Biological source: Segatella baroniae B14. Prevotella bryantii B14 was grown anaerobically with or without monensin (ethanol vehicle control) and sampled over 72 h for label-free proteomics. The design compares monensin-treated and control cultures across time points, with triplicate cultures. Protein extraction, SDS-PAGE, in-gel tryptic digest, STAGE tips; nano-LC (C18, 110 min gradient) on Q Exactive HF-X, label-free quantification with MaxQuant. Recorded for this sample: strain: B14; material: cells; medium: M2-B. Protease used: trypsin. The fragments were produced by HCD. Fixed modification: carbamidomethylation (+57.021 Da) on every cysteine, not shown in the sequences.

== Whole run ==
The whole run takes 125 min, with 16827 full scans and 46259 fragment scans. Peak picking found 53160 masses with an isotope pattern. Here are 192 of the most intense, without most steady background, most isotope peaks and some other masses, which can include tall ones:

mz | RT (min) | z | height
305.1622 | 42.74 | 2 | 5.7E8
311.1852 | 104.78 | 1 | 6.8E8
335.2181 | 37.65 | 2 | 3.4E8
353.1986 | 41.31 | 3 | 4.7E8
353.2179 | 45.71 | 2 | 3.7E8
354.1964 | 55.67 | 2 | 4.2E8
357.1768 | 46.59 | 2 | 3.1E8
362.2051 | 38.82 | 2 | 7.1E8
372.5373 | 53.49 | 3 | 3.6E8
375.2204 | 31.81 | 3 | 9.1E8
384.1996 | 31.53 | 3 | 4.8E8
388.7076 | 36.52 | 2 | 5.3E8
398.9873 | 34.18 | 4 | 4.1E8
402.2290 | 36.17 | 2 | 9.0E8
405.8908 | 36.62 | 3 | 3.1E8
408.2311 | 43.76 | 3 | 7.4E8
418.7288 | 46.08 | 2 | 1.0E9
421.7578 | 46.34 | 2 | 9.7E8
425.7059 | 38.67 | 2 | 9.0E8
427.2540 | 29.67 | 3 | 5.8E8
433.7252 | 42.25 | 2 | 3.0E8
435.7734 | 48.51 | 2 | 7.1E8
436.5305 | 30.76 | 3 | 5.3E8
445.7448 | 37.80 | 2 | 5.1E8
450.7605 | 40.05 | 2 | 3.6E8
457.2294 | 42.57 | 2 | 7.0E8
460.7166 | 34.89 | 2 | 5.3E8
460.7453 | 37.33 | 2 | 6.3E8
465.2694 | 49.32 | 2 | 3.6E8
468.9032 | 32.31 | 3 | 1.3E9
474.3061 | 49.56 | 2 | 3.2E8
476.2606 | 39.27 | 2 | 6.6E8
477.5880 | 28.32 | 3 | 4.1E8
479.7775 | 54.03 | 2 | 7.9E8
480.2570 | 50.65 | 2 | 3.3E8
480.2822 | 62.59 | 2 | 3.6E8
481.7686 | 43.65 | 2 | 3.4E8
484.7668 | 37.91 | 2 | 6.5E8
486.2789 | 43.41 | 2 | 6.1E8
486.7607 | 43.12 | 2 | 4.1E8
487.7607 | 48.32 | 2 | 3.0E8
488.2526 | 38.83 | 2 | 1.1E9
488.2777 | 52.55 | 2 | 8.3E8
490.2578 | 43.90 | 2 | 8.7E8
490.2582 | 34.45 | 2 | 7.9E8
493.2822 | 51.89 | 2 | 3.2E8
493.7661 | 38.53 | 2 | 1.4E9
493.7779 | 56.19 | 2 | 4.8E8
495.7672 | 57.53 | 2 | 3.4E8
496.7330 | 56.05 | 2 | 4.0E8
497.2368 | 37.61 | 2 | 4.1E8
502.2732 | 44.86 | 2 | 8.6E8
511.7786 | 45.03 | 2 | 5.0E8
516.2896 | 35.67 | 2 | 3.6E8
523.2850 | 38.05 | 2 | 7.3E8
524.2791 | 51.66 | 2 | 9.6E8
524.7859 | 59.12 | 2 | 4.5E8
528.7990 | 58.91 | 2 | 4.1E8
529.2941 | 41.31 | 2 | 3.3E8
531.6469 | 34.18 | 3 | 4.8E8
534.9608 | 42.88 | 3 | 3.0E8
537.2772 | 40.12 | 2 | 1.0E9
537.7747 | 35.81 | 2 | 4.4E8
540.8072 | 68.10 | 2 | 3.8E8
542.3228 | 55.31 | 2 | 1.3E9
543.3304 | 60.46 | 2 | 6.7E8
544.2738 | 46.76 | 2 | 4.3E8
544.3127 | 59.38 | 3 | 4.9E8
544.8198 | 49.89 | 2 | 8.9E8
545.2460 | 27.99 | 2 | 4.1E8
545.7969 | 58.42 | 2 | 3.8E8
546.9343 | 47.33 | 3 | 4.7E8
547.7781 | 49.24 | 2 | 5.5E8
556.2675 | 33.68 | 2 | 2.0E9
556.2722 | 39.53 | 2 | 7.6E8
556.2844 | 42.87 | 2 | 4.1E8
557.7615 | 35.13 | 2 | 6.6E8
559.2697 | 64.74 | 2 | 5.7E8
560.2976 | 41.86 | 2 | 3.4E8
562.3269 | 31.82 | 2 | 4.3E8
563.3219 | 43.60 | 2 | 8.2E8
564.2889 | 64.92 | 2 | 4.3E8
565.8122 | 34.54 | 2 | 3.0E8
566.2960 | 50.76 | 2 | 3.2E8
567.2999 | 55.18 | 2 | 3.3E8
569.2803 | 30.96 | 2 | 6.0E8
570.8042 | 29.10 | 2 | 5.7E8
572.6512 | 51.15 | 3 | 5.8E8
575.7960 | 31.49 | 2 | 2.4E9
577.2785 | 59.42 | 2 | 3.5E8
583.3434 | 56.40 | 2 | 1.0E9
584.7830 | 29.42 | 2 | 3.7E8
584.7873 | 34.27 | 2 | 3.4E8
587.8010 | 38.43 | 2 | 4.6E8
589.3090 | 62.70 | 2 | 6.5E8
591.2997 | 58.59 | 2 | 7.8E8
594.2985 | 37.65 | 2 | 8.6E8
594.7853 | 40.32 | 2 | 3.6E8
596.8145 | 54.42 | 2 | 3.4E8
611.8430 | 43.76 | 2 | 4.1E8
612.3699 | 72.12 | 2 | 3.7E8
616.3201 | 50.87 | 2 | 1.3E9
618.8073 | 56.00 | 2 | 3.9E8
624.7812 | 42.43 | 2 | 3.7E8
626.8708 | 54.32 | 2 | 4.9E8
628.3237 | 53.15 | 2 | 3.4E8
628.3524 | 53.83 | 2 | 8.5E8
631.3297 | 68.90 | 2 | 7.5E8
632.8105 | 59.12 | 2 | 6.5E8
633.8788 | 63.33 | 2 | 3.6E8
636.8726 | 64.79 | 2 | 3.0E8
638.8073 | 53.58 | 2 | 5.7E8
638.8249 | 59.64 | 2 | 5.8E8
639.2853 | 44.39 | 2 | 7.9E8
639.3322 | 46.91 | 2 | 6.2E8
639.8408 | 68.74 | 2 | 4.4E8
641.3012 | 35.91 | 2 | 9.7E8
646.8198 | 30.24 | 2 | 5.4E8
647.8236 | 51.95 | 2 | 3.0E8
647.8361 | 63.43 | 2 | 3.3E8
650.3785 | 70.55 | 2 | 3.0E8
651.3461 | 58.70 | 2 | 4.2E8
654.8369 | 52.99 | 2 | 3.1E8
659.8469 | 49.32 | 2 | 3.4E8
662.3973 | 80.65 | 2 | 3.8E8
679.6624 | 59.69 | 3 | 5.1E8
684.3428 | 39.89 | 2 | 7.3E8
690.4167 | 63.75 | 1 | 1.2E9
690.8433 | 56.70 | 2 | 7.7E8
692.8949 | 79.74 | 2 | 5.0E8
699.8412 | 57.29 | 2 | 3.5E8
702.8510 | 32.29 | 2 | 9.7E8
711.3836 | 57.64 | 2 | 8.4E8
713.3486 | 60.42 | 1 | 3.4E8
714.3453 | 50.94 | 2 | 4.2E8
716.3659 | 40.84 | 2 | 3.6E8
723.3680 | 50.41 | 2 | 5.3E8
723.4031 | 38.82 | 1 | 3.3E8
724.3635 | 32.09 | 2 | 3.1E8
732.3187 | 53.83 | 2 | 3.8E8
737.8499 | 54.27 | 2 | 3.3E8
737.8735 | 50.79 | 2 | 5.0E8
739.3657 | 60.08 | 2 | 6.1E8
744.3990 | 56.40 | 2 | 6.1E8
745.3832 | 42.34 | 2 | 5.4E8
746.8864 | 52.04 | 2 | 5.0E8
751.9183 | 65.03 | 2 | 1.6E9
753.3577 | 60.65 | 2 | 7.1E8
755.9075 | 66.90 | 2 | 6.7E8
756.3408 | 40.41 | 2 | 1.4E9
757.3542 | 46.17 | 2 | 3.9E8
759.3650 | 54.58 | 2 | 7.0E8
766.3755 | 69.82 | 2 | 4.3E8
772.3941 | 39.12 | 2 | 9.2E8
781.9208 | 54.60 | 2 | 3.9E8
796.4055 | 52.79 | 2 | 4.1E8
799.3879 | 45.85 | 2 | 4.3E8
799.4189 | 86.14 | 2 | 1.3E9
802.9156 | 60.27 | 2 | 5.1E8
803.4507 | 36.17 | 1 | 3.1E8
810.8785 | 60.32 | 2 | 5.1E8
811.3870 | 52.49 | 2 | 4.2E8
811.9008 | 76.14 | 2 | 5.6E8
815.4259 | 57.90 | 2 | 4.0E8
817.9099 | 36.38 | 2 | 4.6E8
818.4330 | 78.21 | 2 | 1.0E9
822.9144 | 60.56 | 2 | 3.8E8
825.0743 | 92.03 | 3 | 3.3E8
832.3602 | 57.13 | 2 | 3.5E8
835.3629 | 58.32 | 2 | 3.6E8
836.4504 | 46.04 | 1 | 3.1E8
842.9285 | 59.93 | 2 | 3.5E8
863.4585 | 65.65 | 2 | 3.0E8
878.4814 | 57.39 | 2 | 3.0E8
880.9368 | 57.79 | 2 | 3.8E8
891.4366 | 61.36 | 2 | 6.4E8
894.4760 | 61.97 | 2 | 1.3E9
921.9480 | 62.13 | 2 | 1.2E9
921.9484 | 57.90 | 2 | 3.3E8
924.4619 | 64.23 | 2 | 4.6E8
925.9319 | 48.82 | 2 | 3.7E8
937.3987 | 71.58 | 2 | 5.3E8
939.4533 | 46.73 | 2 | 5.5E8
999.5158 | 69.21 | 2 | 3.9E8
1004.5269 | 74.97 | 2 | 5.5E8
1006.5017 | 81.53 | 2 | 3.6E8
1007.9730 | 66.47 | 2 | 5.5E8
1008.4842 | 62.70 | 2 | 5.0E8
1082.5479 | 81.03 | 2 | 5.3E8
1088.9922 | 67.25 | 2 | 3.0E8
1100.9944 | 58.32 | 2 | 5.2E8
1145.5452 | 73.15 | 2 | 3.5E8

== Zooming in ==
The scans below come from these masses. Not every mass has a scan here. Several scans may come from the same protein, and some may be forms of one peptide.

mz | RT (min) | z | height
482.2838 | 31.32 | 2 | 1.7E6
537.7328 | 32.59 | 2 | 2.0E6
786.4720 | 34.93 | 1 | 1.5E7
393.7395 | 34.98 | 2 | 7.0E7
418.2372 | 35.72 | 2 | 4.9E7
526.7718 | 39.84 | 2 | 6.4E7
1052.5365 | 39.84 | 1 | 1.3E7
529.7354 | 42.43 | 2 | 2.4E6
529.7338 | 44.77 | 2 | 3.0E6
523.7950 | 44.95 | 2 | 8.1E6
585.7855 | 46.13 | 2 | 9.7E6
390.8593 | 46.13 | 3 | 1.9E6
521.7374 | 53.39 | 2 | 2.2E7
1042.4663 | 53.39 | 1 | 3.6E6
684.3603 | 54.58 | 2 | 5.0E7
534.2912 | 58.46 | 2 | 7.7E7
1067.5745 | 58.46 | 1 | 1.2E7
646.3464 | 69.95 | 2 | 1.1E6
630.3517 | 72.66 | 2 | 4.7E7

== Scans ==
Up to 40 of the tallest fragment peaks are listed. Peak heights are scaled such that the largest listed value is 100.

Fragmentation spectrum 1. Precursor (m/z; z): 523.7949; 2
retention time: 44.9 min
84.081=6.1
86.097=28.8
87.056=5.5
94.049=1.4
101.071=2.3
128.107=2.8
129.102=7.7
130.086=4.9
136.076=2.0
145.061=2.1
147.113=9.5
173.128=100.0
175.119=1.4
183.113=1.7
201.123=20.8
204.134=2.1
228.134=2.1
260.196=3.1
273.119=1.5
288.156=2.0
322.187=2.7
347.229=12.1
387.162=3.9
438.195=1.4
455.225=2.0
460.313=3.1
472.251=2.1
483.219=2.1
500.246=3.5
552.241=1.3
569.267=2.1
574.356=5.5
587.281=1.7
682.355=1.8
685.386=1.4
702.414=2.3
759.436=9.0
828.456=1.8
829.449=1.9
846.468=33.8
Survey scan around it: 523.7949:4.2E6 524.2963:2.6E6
Putative peptide: SLSGQNISLK
Confidence: 0.99
Annotation: y1+ 147.113, y2+ 260.196, y3+ 347.229, y4+ 460.313, y5+ 574.356, y6+ 702.414, y7+ 759.436, y8+ 846.468, b2+ 201.123, b3+ 288.156, b6+ 587.281, y1-H2O+ 129.102, y1-NH3+ 130.086, y6-NH3+ 685.386, y8-H2O+ 828.456, y8-NH3+ 829.449, b2-H2O+ 183.113, b5-H2O+ 455.225, b6-H2O+ 569.267, b7-H2O+ 682.355, a2+ 173.128, internal-SG 145.061, internal-NI 228.134, internal-SGQ 273.119, internal-SGQN 387.162, immonium K-NH3 84.081, immonium L/I 86.097, immonium N 87.056, immonium Q 101.071

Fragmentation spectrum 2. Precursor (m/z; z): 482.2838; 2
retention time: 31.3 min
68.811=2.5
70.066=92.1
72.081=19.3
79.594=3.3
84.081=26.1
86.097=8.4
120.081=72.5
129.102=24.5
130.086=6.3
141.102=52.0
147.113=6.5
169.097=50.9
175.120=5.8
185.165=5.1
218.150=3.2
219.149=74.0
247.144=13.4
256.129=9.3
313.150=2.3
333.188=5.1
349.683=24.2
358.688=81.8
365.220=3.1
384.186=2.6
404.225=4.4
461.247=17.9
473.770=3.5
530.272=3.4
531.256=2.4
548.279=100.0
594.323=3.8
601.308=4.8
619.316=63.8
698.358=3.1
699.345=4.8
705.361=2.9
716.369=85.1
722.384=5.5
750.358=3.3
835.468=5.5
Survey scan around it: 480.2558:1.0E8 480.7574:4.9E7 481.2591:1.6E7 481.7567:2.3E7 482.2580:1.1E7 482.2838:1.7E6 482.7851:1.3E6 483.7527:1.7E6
Putative peptide: KLQTQFAK
Confidence: 0.90
Annotation: y1+ 147.113, y2+ 218.150, y3+ 365.220, y4++ 247.144, y5+ 594.323, y6+ 722.384, y7+ 835.468, y1-H2O+ 129.102, y1-NH3+ 130.086, y6-NH3+ 705.361, parent-NH3++ 473.770, immonium K-NH3 84.081, immonium L/I 86.097, immonium F 120.081

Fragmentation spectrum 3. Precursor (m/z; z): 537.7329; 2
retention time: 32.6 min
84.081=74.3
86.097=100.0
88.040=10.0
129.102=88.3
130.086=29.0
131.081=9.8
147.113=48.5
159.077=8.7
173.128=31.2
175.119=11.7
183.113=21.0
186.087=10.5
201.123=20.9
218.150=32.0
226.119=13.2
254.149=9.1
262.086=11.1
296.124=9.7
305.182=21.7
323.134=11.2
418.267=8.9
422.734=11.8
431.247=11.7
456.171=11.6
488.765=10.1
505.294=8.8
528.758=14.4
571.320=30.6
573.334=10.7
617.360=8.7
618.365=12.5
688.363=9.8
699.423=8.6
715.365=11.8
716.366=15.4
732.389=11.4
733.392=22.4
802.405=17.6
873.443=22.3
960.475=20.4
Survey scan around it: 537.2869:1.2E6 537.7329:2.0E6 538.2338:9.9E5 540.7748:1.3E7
Putative peptide: GQM[Oxidation]SM[Oxidation]VFDK
Confidence: 0.90
Annotation: y1+ 147.113, b2+ 186.087, y1-H2O+ 129.102, y1-NH3+ 130.086, immonium K-NH3 84.081, immonium D 88.040
Looks chimeric with: LSANDNQLAK (2+), giving b2+ 201.123, y2+ 218.150, y5+ 573.334, y6+ 688.363, y7+ 802.405, y8+ 873.443, y9+ 960.475

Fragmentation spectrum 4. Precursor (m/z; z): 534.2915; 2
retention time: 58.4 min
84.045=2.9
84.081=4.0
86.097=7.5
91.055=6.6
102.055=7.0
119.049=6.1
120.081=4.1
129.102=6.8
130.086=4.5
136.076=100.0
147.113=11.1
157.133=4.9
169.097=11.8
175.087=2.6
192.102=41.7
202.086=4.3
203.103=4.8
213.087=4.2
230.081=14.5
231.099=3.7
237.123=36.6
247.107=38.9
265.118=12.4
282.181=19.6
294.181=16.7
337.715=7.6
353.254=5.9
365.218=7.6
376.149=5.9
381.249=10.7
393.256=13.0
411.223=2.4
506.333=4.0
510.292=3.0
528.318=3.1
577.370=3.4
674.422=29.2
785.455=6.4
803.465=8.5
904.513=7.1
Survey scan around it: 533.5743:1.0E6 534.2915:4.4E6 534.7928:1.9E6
Putative peptide: YTEPAIVFK
Confidence: 0.99
Annotation: y1+ 147.113, y2+ 294.181, y4+ 506.333, y5+ 577.370, y6+ 674.422, y6++ 337.715, y7+ 803.465, y8+ 904.513, b2+ 265.118, y1-H2O+ 129.102, y1-NH3+ 130.086, y7-H2O+ 785.455, b2-H2O+ 247.107, b3-H2O+ 376.149, a2+ 237.123, internal-PA 169.097, internal-TE-CO 203.103, internal-TE-H2O 213.087, internal-TE 231.099, internal-PAI 282.181, internal-PAIV 381.249, internal-EPAI 411.223, internal-PAIVF 528.318, immonium E-H2O 84.045, immonium K-NH3 84.081, immonium L/I 86.097, immonium E 102.055, immonium F 120.081, immonium Y 136.076

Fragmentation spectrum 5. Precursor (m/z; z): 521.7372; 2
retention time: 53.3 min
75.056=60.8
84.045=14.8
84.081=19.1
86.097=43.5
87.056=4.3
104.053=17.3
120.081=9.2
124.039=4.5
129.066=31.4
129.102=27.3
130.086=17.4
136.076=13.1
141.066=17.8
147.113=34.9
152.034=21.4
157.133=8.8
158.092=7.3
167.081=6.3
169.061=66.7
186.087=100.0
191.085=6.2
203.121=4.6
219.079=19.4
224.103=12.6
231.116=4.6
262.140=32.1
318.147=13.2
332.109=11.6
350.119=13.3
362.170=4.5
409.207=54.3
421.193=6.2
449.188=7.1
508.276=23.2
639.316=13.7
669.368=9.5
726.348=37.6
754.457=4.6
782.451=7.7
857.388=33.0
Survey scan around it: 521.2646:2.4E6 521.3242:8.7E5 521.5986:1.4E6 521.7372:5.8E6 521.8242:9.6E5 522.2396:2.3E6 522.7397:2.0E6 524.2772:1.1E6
Putative peptide: GQMSMVFDK
Confidence: 0.99
Annotation: y1+ 147.113, y2+ 262.140, y3+ 409.207, y4+ 508.276, y5+ 639.316, y6+ 726.348, y7+ 857.388, b2+ 186.087, y1-H2O+ 129.102, y1-NH3+ 130.086, b2-NH3+ 169.061, a2+ 158.092, internal-MS-CO 191.085, internal-MV-CO 203.121, internal-MS 219.079, internal-MV 231.116, internal-SMV 318.147, internal-MSM-H2O 332.109, internal-MSM 350.119, internal-VFD 362.170, internal-MSMV 449.188, immonium Q-NH3 84.045, immonium K-NH3 84.081, immonium M 104.053, immonium F 120.081

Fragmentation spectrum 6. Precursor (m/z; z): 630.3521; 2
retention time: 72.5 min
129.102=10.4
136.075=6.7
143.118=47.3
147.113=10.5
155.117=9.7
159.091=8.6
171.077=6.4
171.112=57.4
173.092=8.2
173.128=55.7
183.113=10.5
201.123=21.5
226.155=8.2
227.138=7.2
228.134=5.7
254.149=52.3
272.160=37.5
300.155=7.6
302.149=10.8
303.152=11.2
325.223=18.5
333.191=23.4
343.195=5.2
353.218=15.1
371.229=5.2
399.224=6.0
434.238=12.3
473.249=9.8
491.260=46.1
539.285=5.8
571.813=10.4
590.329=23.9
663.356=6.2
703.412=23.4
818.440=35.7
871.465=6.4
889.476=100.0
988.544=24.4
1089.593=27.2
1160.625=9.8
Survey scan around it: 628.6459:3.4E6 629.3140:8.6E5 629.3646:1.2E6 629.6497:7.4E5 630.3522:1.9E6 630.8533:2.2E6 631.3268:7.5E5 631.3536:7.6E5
Putative peptide: VATVADLVGTWK
Confidence: 0.99
Annotation: y1+ 147.113, y2+ 333.191, y3+ 434.238, y4+ 491.260, y5+ 590.329, y6+ 703.412, y7+ 818.440, y8+ 889.476, y9+ 988.544, y10+ 1089.593, y11+ 1160.625, b2+ 171.112, b3+ 272.160, b4+ 371.229, y1-H2O+ 129.102, y4-H2O+ 473.249, y8-H2O+ 871.465, y11-H2O++ 571.813, b3-H2O+ 254.149, b4-H2O+ 353.218, b6-H2O+ 539.285, a2+ 143.118, internal-AT 173.092, internal-TV-CO 173.128, internal-TV-H2O 183.113, internal-TV 201.123, internal-ADL 300.155, internal-ATVA 343.195, internal-VADL 399.224, immonium W 159.091

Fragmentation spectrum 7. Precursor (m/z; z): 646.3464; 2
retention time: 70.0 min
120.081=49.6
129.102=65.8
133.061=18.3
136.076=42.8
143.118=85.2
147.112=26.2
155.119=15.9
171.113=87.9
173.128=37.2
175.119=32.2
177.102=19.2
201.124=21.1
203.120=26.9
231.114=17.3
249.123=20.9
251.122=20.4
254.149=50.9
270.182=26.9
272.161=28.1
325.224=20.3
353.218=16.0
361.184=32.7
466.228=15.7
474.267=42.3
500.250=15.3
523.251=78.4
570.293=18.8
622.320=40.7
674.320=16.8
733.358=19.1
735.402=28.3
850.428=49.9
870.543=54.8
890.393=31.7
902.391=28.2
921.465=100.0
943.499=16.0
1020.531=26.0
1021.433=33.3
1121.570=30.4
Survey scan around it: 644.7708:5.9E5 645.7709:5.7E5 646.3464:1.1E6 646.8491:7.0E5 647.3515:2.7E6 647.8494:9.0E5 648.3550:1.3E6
Relative to scan 6, this peptide measures about 31.99 Da heavier. Recurring here: scan 6's b2+, b3+ and y1+. Shifted by that mass: that scan's y3+ to 466.228, y4+ to 523.251, y5+ to 622.320, y6+ to 735.402, y7+ to 850.428.
Putative peptide: VATVADLVGTW[Dioxidation]K
Confidence: 0.85
Annotation: y1+ 147.112, y3+ 466.228, y4+ 523.251, y5+ 622.320, y6+ 735.402, y7+ 850.428, y8+ 921.465, y9+ 1020.531, y10+ 1121.570, b2+ 171.113, b3+ 272.161, y1-H2O+ 129.102, b3-H2O+ 254.149, b4-H2O+ 353.218, a2+ 143.118, internal-TV-CO 173.128, internal-TV 201.124, internal-LVG 270.182

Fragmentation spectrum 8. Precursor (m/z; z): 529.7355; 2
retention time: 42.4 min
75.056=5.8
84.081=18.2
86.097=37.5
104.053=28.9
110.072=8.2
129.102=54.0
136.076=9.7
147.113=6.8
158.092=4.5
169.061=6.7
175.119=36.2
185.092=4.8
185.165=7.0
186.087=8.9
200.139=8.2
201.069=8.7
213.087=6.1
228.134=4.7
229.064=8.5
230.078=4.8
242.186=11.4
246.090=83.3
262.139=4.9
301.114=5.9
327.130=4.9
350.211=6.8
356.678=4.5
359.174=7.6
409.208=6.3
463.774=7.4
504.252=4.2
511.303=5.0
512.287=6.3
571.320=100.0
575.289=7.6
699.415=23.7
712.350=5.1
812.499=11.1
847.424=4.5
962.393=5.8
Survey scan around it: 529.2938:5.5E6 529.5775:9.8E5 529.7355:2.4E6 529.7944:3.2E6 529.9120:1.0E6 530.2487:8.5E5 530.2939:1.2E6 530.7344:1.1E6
Relative to scan 5, the neutral mass is about 16.00 Da heavier. The peaks in common include scan 5's b2+, y1+, y2+ and y3+.
Putative peptide: GQM[Oxidation]SMVFDK
Confidence: 0.50
Alternatives: GQMSM[Oxidation]VFDK [0.40]
Positional isomers that this scan does not fully resolve.
Annotation, assuming the first: y1+ 147.113, y2+ 262.139, y3+ 409.208, b2+ 186.087, y1-H2O+ 129.102, b2-NH3+ 169.061, a2+ 158.092, immonium K-NH3 84.081, immonium M 104.053
Looks chimeric with: MNIKPLADR (2+), giving y1+ 175.119, b2+ 246.090, b3+ 359.174, y5+ 571.320, y6+ 699.415, y7+ 812.499

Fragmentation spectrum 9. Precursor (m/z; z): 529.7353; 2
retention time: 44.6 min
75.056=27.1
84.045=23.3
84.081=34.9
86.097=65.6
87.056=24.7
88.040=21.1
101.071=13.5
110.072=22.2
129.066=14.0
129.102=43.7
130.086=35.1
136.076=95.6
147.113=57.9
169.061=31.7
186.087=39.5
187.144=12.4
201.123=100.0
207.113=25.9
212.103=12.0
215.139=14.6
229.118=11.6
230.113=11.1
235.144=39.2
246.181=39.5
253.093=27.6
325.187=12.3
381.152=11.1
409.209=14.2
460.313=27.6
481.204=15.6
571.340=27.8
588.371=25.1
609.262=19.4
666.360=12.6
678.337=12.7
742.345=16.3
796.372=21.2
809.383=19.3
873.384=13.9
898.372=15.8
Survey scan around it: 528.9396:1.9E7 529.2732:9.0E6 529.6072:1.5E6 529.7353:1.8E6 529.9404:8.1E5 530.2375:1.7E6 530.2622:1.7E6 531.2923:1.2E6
Compared with scan 5, the neutral mass is about 16.00 Da heavier. The peaks in common include that scan's b2+, y1+ and y3+. Moved by the same mass: scan 5's y6+ to 742.345, y7+ to 873.384.
Putative peptide: GQMSM[Oxidation]VFDK
Confidence: 0.98
Annotation: y1+ 147.113, y3+ 409.209, y6+ 742.345, y7+ 873.384, b2+ 186.087, y1-H2O+ 129.102, y1-NH3+ 130.086, y7-CH4SO+ 809.383, b2-NH3+ 169.061, immonium Q-NH3 84.045, immonium K-NH3 84.081, immonium D 88.040, immonium Q 101.071
Looks chimeric with: DLDHQSSNVQTIVK (3+), giving b2+ 229.118, y2+ 246.181, y4+ 460.313, b4+ 481.204, y5+ 588.371, b5+ 609.262

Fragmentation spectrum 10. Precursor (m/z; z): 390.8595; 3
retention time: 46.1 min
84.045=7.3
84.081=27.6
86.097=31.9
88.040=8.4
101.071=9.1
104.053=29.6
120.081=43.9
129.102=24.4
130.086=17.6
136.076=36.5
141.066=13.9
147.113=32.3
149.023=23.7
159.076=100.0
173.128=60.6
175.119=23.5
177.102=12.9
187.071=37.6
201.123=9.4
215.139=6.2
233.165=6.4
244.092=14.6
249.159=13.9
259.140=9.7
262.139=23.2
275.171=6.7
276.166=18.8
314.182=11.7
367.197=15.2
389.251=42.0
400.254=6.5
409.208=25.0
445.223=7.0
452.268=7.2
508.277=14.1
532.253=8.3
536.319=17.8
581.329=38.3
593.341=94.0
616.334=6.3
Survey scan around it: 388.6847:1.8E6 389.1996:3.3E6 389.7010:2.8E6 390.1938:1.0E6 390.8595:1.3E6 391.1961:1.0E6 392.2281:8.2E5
Relative to scan 5, the neutral mass is about 128.10 Da heavier. The peaks in common include scan 5's y1+, y2+, y3+ and y4+. Shifted by that mass: that scan's b2+ to 314.182 (b3+ here).
Putative peptide: KGQMSMVFDK
Confidence: 0.99
Annotation: y1+ 147.113, y2+ 262.139, y3+ 409.208, y4+ 508.277, b3+ 314.182, b4+ 445.223, b5+ 532.253, y1-H2O+ 129.102, y1-NH3+ 130.086, immonium Q-NH3 84.045, immonium K-NH3 84.081, immonium D 88.040, immonium Q 101.071, immonium M 104.053, immonium F 120.081
Looks chimeric with: DAGFLTR (2+), giving y1+ 175.119, b2+ 187.071, b3+ 244.092, y2+ 276.166, y3+ 389.251, y4+ 536.319, y5+ 593.341

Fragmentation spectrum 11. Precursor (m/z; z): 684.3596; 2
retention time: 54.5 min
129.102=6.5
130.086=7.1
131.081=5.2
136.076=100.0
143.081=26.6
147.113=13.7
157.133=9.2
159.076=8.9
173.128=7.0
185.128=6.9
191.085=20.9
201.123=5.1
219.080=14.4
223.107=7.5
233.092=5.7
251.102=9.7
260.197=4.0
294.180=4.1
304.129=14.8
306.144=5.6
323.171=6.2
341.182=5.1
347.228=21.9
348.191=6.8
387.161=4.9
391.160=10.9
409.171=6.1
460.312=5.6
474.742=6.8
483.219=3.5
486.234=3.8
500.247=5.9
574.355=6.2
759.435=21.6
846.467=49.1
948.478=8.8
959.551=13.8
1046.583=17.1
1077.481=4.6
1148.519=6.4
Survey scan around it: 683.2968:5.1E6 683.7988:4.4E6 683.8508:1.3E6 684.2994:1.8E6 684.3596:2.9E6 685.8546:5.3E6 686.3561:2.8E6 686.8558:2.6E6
Compared with scan 1, this peptide measures about 321.13 Da heavier. Recurring here: scan 1's y1+, y2+, y3+, y4+, y5+, y7+ and y8+.
Putative peptide: GTYSLSGQNISLK
Confidence: 0.99
Annotation: y1+ 147.113, y2+ 260.197, y3+ 347.228, y4+ 460.312, y5+ 574.355, y7+ 759.435, y8+ 846.467, y9+ 959.551, y10+ 1046.583, b2+ 159.076, b4+ 409.171, y1-H2O+ 129.102, y1-NH3+ 130.086, b3-H2O+ 304.129, b4-H2O+ 391.160, a2+ 131.081, internal-SL-CO 173.128, internal-SL 201.123, internal-YS-CO 223.107, internal-YS-H2O 233.092, internal-YS 251.102, internal-SGQN 387.161, immonium Y 136.076

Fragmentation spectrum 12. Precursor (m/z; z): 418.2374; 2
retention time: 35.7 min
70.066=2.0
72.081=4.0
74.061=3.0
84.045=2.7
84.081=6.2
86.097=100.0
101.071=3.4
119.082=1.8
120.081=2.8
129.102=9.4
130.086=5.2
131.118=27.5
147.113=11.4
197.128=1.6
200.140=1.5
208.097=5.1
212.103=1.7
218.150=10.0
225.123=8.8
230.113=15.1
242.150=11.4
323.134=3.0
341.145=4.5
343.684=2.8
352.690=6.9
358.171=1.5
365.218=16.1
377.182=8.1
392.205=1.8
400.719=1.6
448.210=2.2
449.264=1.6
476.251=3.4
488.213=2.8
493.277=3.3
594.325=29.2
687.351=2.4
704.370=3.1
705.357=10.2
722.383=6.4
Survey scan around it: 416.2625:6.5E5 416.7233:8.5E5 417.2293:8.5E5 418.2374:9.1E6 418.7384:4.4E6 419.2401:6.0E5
Compared with scan 2, this peptide measures about 128.09 Da lighter. Shared peaks include that scan's y1+, y2+, y3+, y5+ and y6+.
Putative peptide: LQTQFAK
Confidence: 0.99
Annotation: y1+ 147.113, y2+ 218.150, y3+ 365.218, y4+ 493.277, y5+ 594.325, y6+ 722.383, b2+ 242.150, y1-H2O+ 129.102, y1-NH3+ 130.086, y2-H2O+ 200.140, y4-NH3+ 476.251, y6-H2O+ 704.370, y6-NH3+ 705.357, y6-H2O++ 352.690, b2-NH3+ 225.123, internal-QT-H2O 212.103, internal-QT 230.113, internal-QTQ 358.171, internal-TQF 377.182, immonium T 74.061, immonium Q-NH3 84.045, immonium K-NH3 84.081, immonium L/I 86.097, immonium Q 101.071, immonium F 120.081

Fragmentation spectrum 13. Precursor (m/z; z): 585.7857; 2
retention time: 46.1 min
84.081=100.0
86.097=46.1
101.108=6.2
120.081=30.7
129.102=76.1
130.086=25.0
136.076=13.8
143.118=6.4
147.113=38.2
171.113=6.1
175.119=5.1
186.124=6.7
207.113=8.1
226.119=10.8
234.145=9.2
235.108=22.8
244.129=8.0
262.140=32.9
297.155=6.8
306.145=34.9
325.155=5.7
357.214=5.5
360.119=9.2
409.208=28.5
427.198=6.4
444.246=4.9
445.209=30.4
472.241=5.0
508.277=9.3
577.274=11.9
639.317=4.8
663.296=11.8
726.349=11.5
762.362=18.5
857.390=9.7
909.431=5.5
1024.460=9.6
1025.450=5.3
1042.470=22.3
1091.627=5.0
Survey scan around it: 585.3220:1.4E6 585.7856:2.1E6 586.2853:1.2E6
Same neutral mass as scan 10, at another charge and at about the same time. Shared peaks include scan 10's y1+, y2+, y3+ and y4+.
Putative peptide: KGQMSMVFDK
Confidence: 0.99
Annotation: y1+ 147.113, y2+ 262.140, y3+ 409.208, y4+ 508.277, y5+ 639.317, y6+ 726.349, y7+ 857.390, y9+ 1042.470, b2+ 186.124, b6+ 663.296, b7+ 762.362, b8+ 909.431, b9+ 1024.460, y1-H2O+ 129.102, y1-NH3+ 130.086, y2-H2O+ 244.129, y9-NH3+ 1025.450, b3-NH3+ 297.155, a1+ 101.108, parent-NH3++ 577.274, immonium K-NH3 84.081, immonium F 120.081

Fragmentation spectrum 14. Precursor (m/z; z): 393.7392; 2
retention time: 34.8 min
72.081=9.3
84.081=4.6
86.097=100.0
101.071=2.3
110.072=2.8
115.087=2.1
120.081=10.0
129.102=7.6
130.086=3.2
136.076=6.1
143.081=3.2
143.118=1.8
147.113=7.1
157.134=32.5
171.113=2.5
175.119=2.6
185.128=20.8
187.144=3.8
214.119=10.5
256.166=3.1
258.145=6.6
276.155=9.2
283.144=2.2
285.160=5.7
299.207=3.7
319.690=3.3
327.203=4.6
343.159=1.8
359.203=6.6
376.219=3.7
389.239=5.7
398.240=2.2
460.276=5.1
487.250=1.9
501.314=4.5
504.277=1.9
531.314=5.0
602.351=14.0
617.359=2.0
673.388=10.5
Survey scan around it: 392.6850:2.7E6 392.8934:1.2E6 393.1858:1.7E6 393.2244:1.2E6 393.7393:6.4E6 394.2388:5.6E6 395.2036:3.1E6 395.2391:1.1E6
Putative peptide: LAAAAIEK
Confidence: 0.99
Annotation: y1+ 147.113, y2+ 276.155, y3+ 389.239, y4+ 460.276, y5+ 531.314, y6+ 602.351, y7+ 673.388, b2+ 185.128, b3+ 256.166, b4+ 327.203, b5+ 398.240, y1-H2O+ 129.102, y1-NH3+ 130.086, y2-H2O+ 258.145, a2+ 157.134, a4+ 299.207, internal-AA-CO 115.087, internal-AA 143.081, internal-AAA 214.119, immonium K-NH3 84.081, immonium L/I 86.097

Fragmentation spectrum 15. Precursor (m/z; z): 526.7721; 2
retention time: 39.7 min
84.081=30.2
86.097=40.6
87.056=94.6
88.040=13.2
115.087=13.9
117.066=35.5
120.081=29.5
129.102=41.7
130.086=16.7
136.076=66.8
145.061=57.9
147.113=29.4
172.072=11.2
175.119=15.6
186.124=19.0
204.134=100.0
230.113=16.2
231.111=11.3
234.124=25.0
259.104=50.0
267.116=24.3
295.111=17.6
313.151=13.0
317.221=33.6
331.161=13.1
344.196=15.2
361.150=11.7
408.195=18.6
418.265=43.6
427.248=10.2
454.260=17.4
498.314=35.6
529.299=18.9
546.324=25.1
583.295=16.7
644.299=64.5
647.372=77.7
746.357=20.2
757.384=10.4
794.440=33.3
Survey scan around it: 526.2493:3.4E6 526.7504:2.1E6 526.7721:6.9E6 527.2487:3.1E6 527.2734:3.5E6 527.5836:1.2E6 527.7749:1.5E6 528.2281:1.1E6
Putative peptide: SGNFTQTIGK
Confidence: 0.99
Annotation: y1+ 147.113, y2+ 204.134, y3+ 317.221, y4+ 418.265, y5+ 546.324, y6+ 647.372, y7+ 794.440, b2+ 145.061, b3+ 259.104, y1-H2O+ 129.102, y1-NH3+ 130.086, y2-H2O+ 186.124, y5-NH3+ 529.299, a2+ 117.066, a3+ 231.111, internal-GN 172.072, internal-TQ 230.113, internal-TQT-H2O 313.151, internal-TQT 331.161, immonium K-NH3 84.081, immonium L/I 86.097, immonium N 87.056, immonium F 120.081

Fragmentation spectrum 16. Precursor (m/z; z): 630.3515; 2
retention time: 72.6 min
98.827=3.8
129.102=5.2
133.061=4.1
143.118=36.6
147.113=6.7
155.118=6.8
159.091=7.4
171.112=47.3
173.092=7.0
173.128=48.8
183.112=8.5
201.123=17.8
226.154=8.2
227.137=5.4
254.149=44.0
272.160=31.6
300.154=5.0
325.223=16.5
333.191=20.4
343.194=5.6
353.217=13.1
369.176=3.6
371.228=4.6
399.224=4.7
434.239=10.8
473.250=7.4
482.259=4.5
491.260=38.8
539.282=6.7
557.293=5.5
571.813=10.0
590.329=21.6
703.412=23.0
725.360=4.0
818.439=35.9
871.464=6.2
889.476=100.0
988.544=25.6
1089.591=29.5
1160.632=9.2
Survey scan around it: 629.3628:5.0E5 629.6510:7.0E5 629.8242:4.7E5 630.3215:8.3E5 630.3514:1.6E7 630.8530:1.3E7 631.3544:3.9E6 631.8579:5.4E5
The same precursor as scan 6 and at about the same time. Shared peaks include that scan's y4+, y5+, y6+, y7+, y8+, y9+, y10+ and y11+.
Putative peptide: VATVADLVGTWK
Confidence: 0.99
Annotation: y1+ 147.113, y2+ 333.191, y3+ 434.239, y4+ 491.260, y5+ 590.329, y6+ 703.412, y7+ 818.439, y8+ 889.476, y9+ 988.544, y10+ 1089.591, y11+ 1160.632, b2+ 171.112, b3+ 272.160, b4+ 371.228, b6+ 557.293, y1-H2O+ 129.102, y4-H2O+ 473.250, y8-H2O+ 871.464, y11-H2O++ 571.813, b3-H2O+ 254.149, b4-H2O+ 353.217, b6-H2O+ 539.282, a2+ 143.118, internal-AT 173.092, internal-TV-CO 173.128, internal-TV-H2O 183.112, internal-TV 201.123, internal-ADL 300.154, internal-ATVA 343.194, internal-VADL 399.224, immonium W 159.091

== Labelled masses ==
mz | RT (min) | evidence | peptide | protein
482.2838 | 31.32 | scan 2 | KLQTQFAK | DUF4923 domain-containing protein (D8DW53)
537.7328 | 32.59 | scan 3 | GQM[Oxidation]SM[Oxidation]VFDK | DUF4923 domain-containing protein (D8DW53)
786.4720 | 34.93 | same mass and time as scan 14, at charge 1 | LAAAAIEK | DUF4923 domain-containing protein (D8DW53)
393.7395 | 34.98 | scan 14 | LAAAAIEK | DUF4923 domain-containing protein (D8DW53)
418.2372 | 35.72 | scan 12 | LQTQFAK | DUF4923 domain-containing protein (D8DW53)
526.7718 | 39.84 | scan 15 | SGNFTQTIGK | DUF4923 domain-containing protein (D8DW53)
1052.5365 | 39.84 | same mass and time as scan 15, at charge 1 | SGNFTQTIGK | DUF4923 domain-containing protein (D8DW53)
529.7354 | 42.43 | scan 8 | GQM[Oxidation]SMVFDK (site uncertain) | DUF4923 domain-containing protein (D8DW53)
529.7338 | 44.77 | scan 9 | GQMSM[Oxidation]VFDK | DUF4923 domain-containing protein (D8DW53)
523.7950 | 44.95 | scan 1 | SLSGQNISLK | DUF4923 domain-containing protein (D8DW53)
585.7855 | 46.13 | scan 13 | KGQMSMVFDK | DUF4923 domain-containing protein (D8DW53)
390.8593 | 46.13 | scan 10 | KGQMSMVFDK | DUF4923 domain-containing protein (D8DW53)
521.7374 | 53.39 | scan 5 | GQMSMVFDK | DUF4923 domain-containing protein (D8DW53)
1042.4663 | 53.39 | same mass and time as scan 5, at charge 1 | GQMSMVFDK | DUF4923 domain-containing protein (D8DW53)
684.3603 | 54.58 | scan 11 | GTYSLSGQNISLK | DUF4923 domain-containing protein (D8DW53)
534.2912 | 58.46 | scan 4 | YTEPAIVFK | DUF4923 domain-containing protein (D8DW53)
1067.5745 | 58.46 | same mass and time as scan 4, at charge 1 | YTEPAIVFK | DUF4923 domain-containing protein (D8DW53)
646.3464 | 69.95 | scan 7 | VATVADLVGTW[Dioxidation]K | DUF4923 domain-containing protein (D8DW53)
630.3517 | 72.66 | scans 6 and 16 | VATVADLVGTWK | DUF4923 domain-containing protein (D8DW53)

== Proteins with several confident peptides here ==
- Scans 1, 2, 3, 4, 5, 6, 7, 8, 9, 10, 11, 12, 13, 14, 15 and 16: 10 peptides of DUF4923 domain-containing protein (PBR_0721, D8DW53, Segatella baroniae). These scans cover residues 61-81, 93-108, 113-132 and 137-149 of its 213 residues.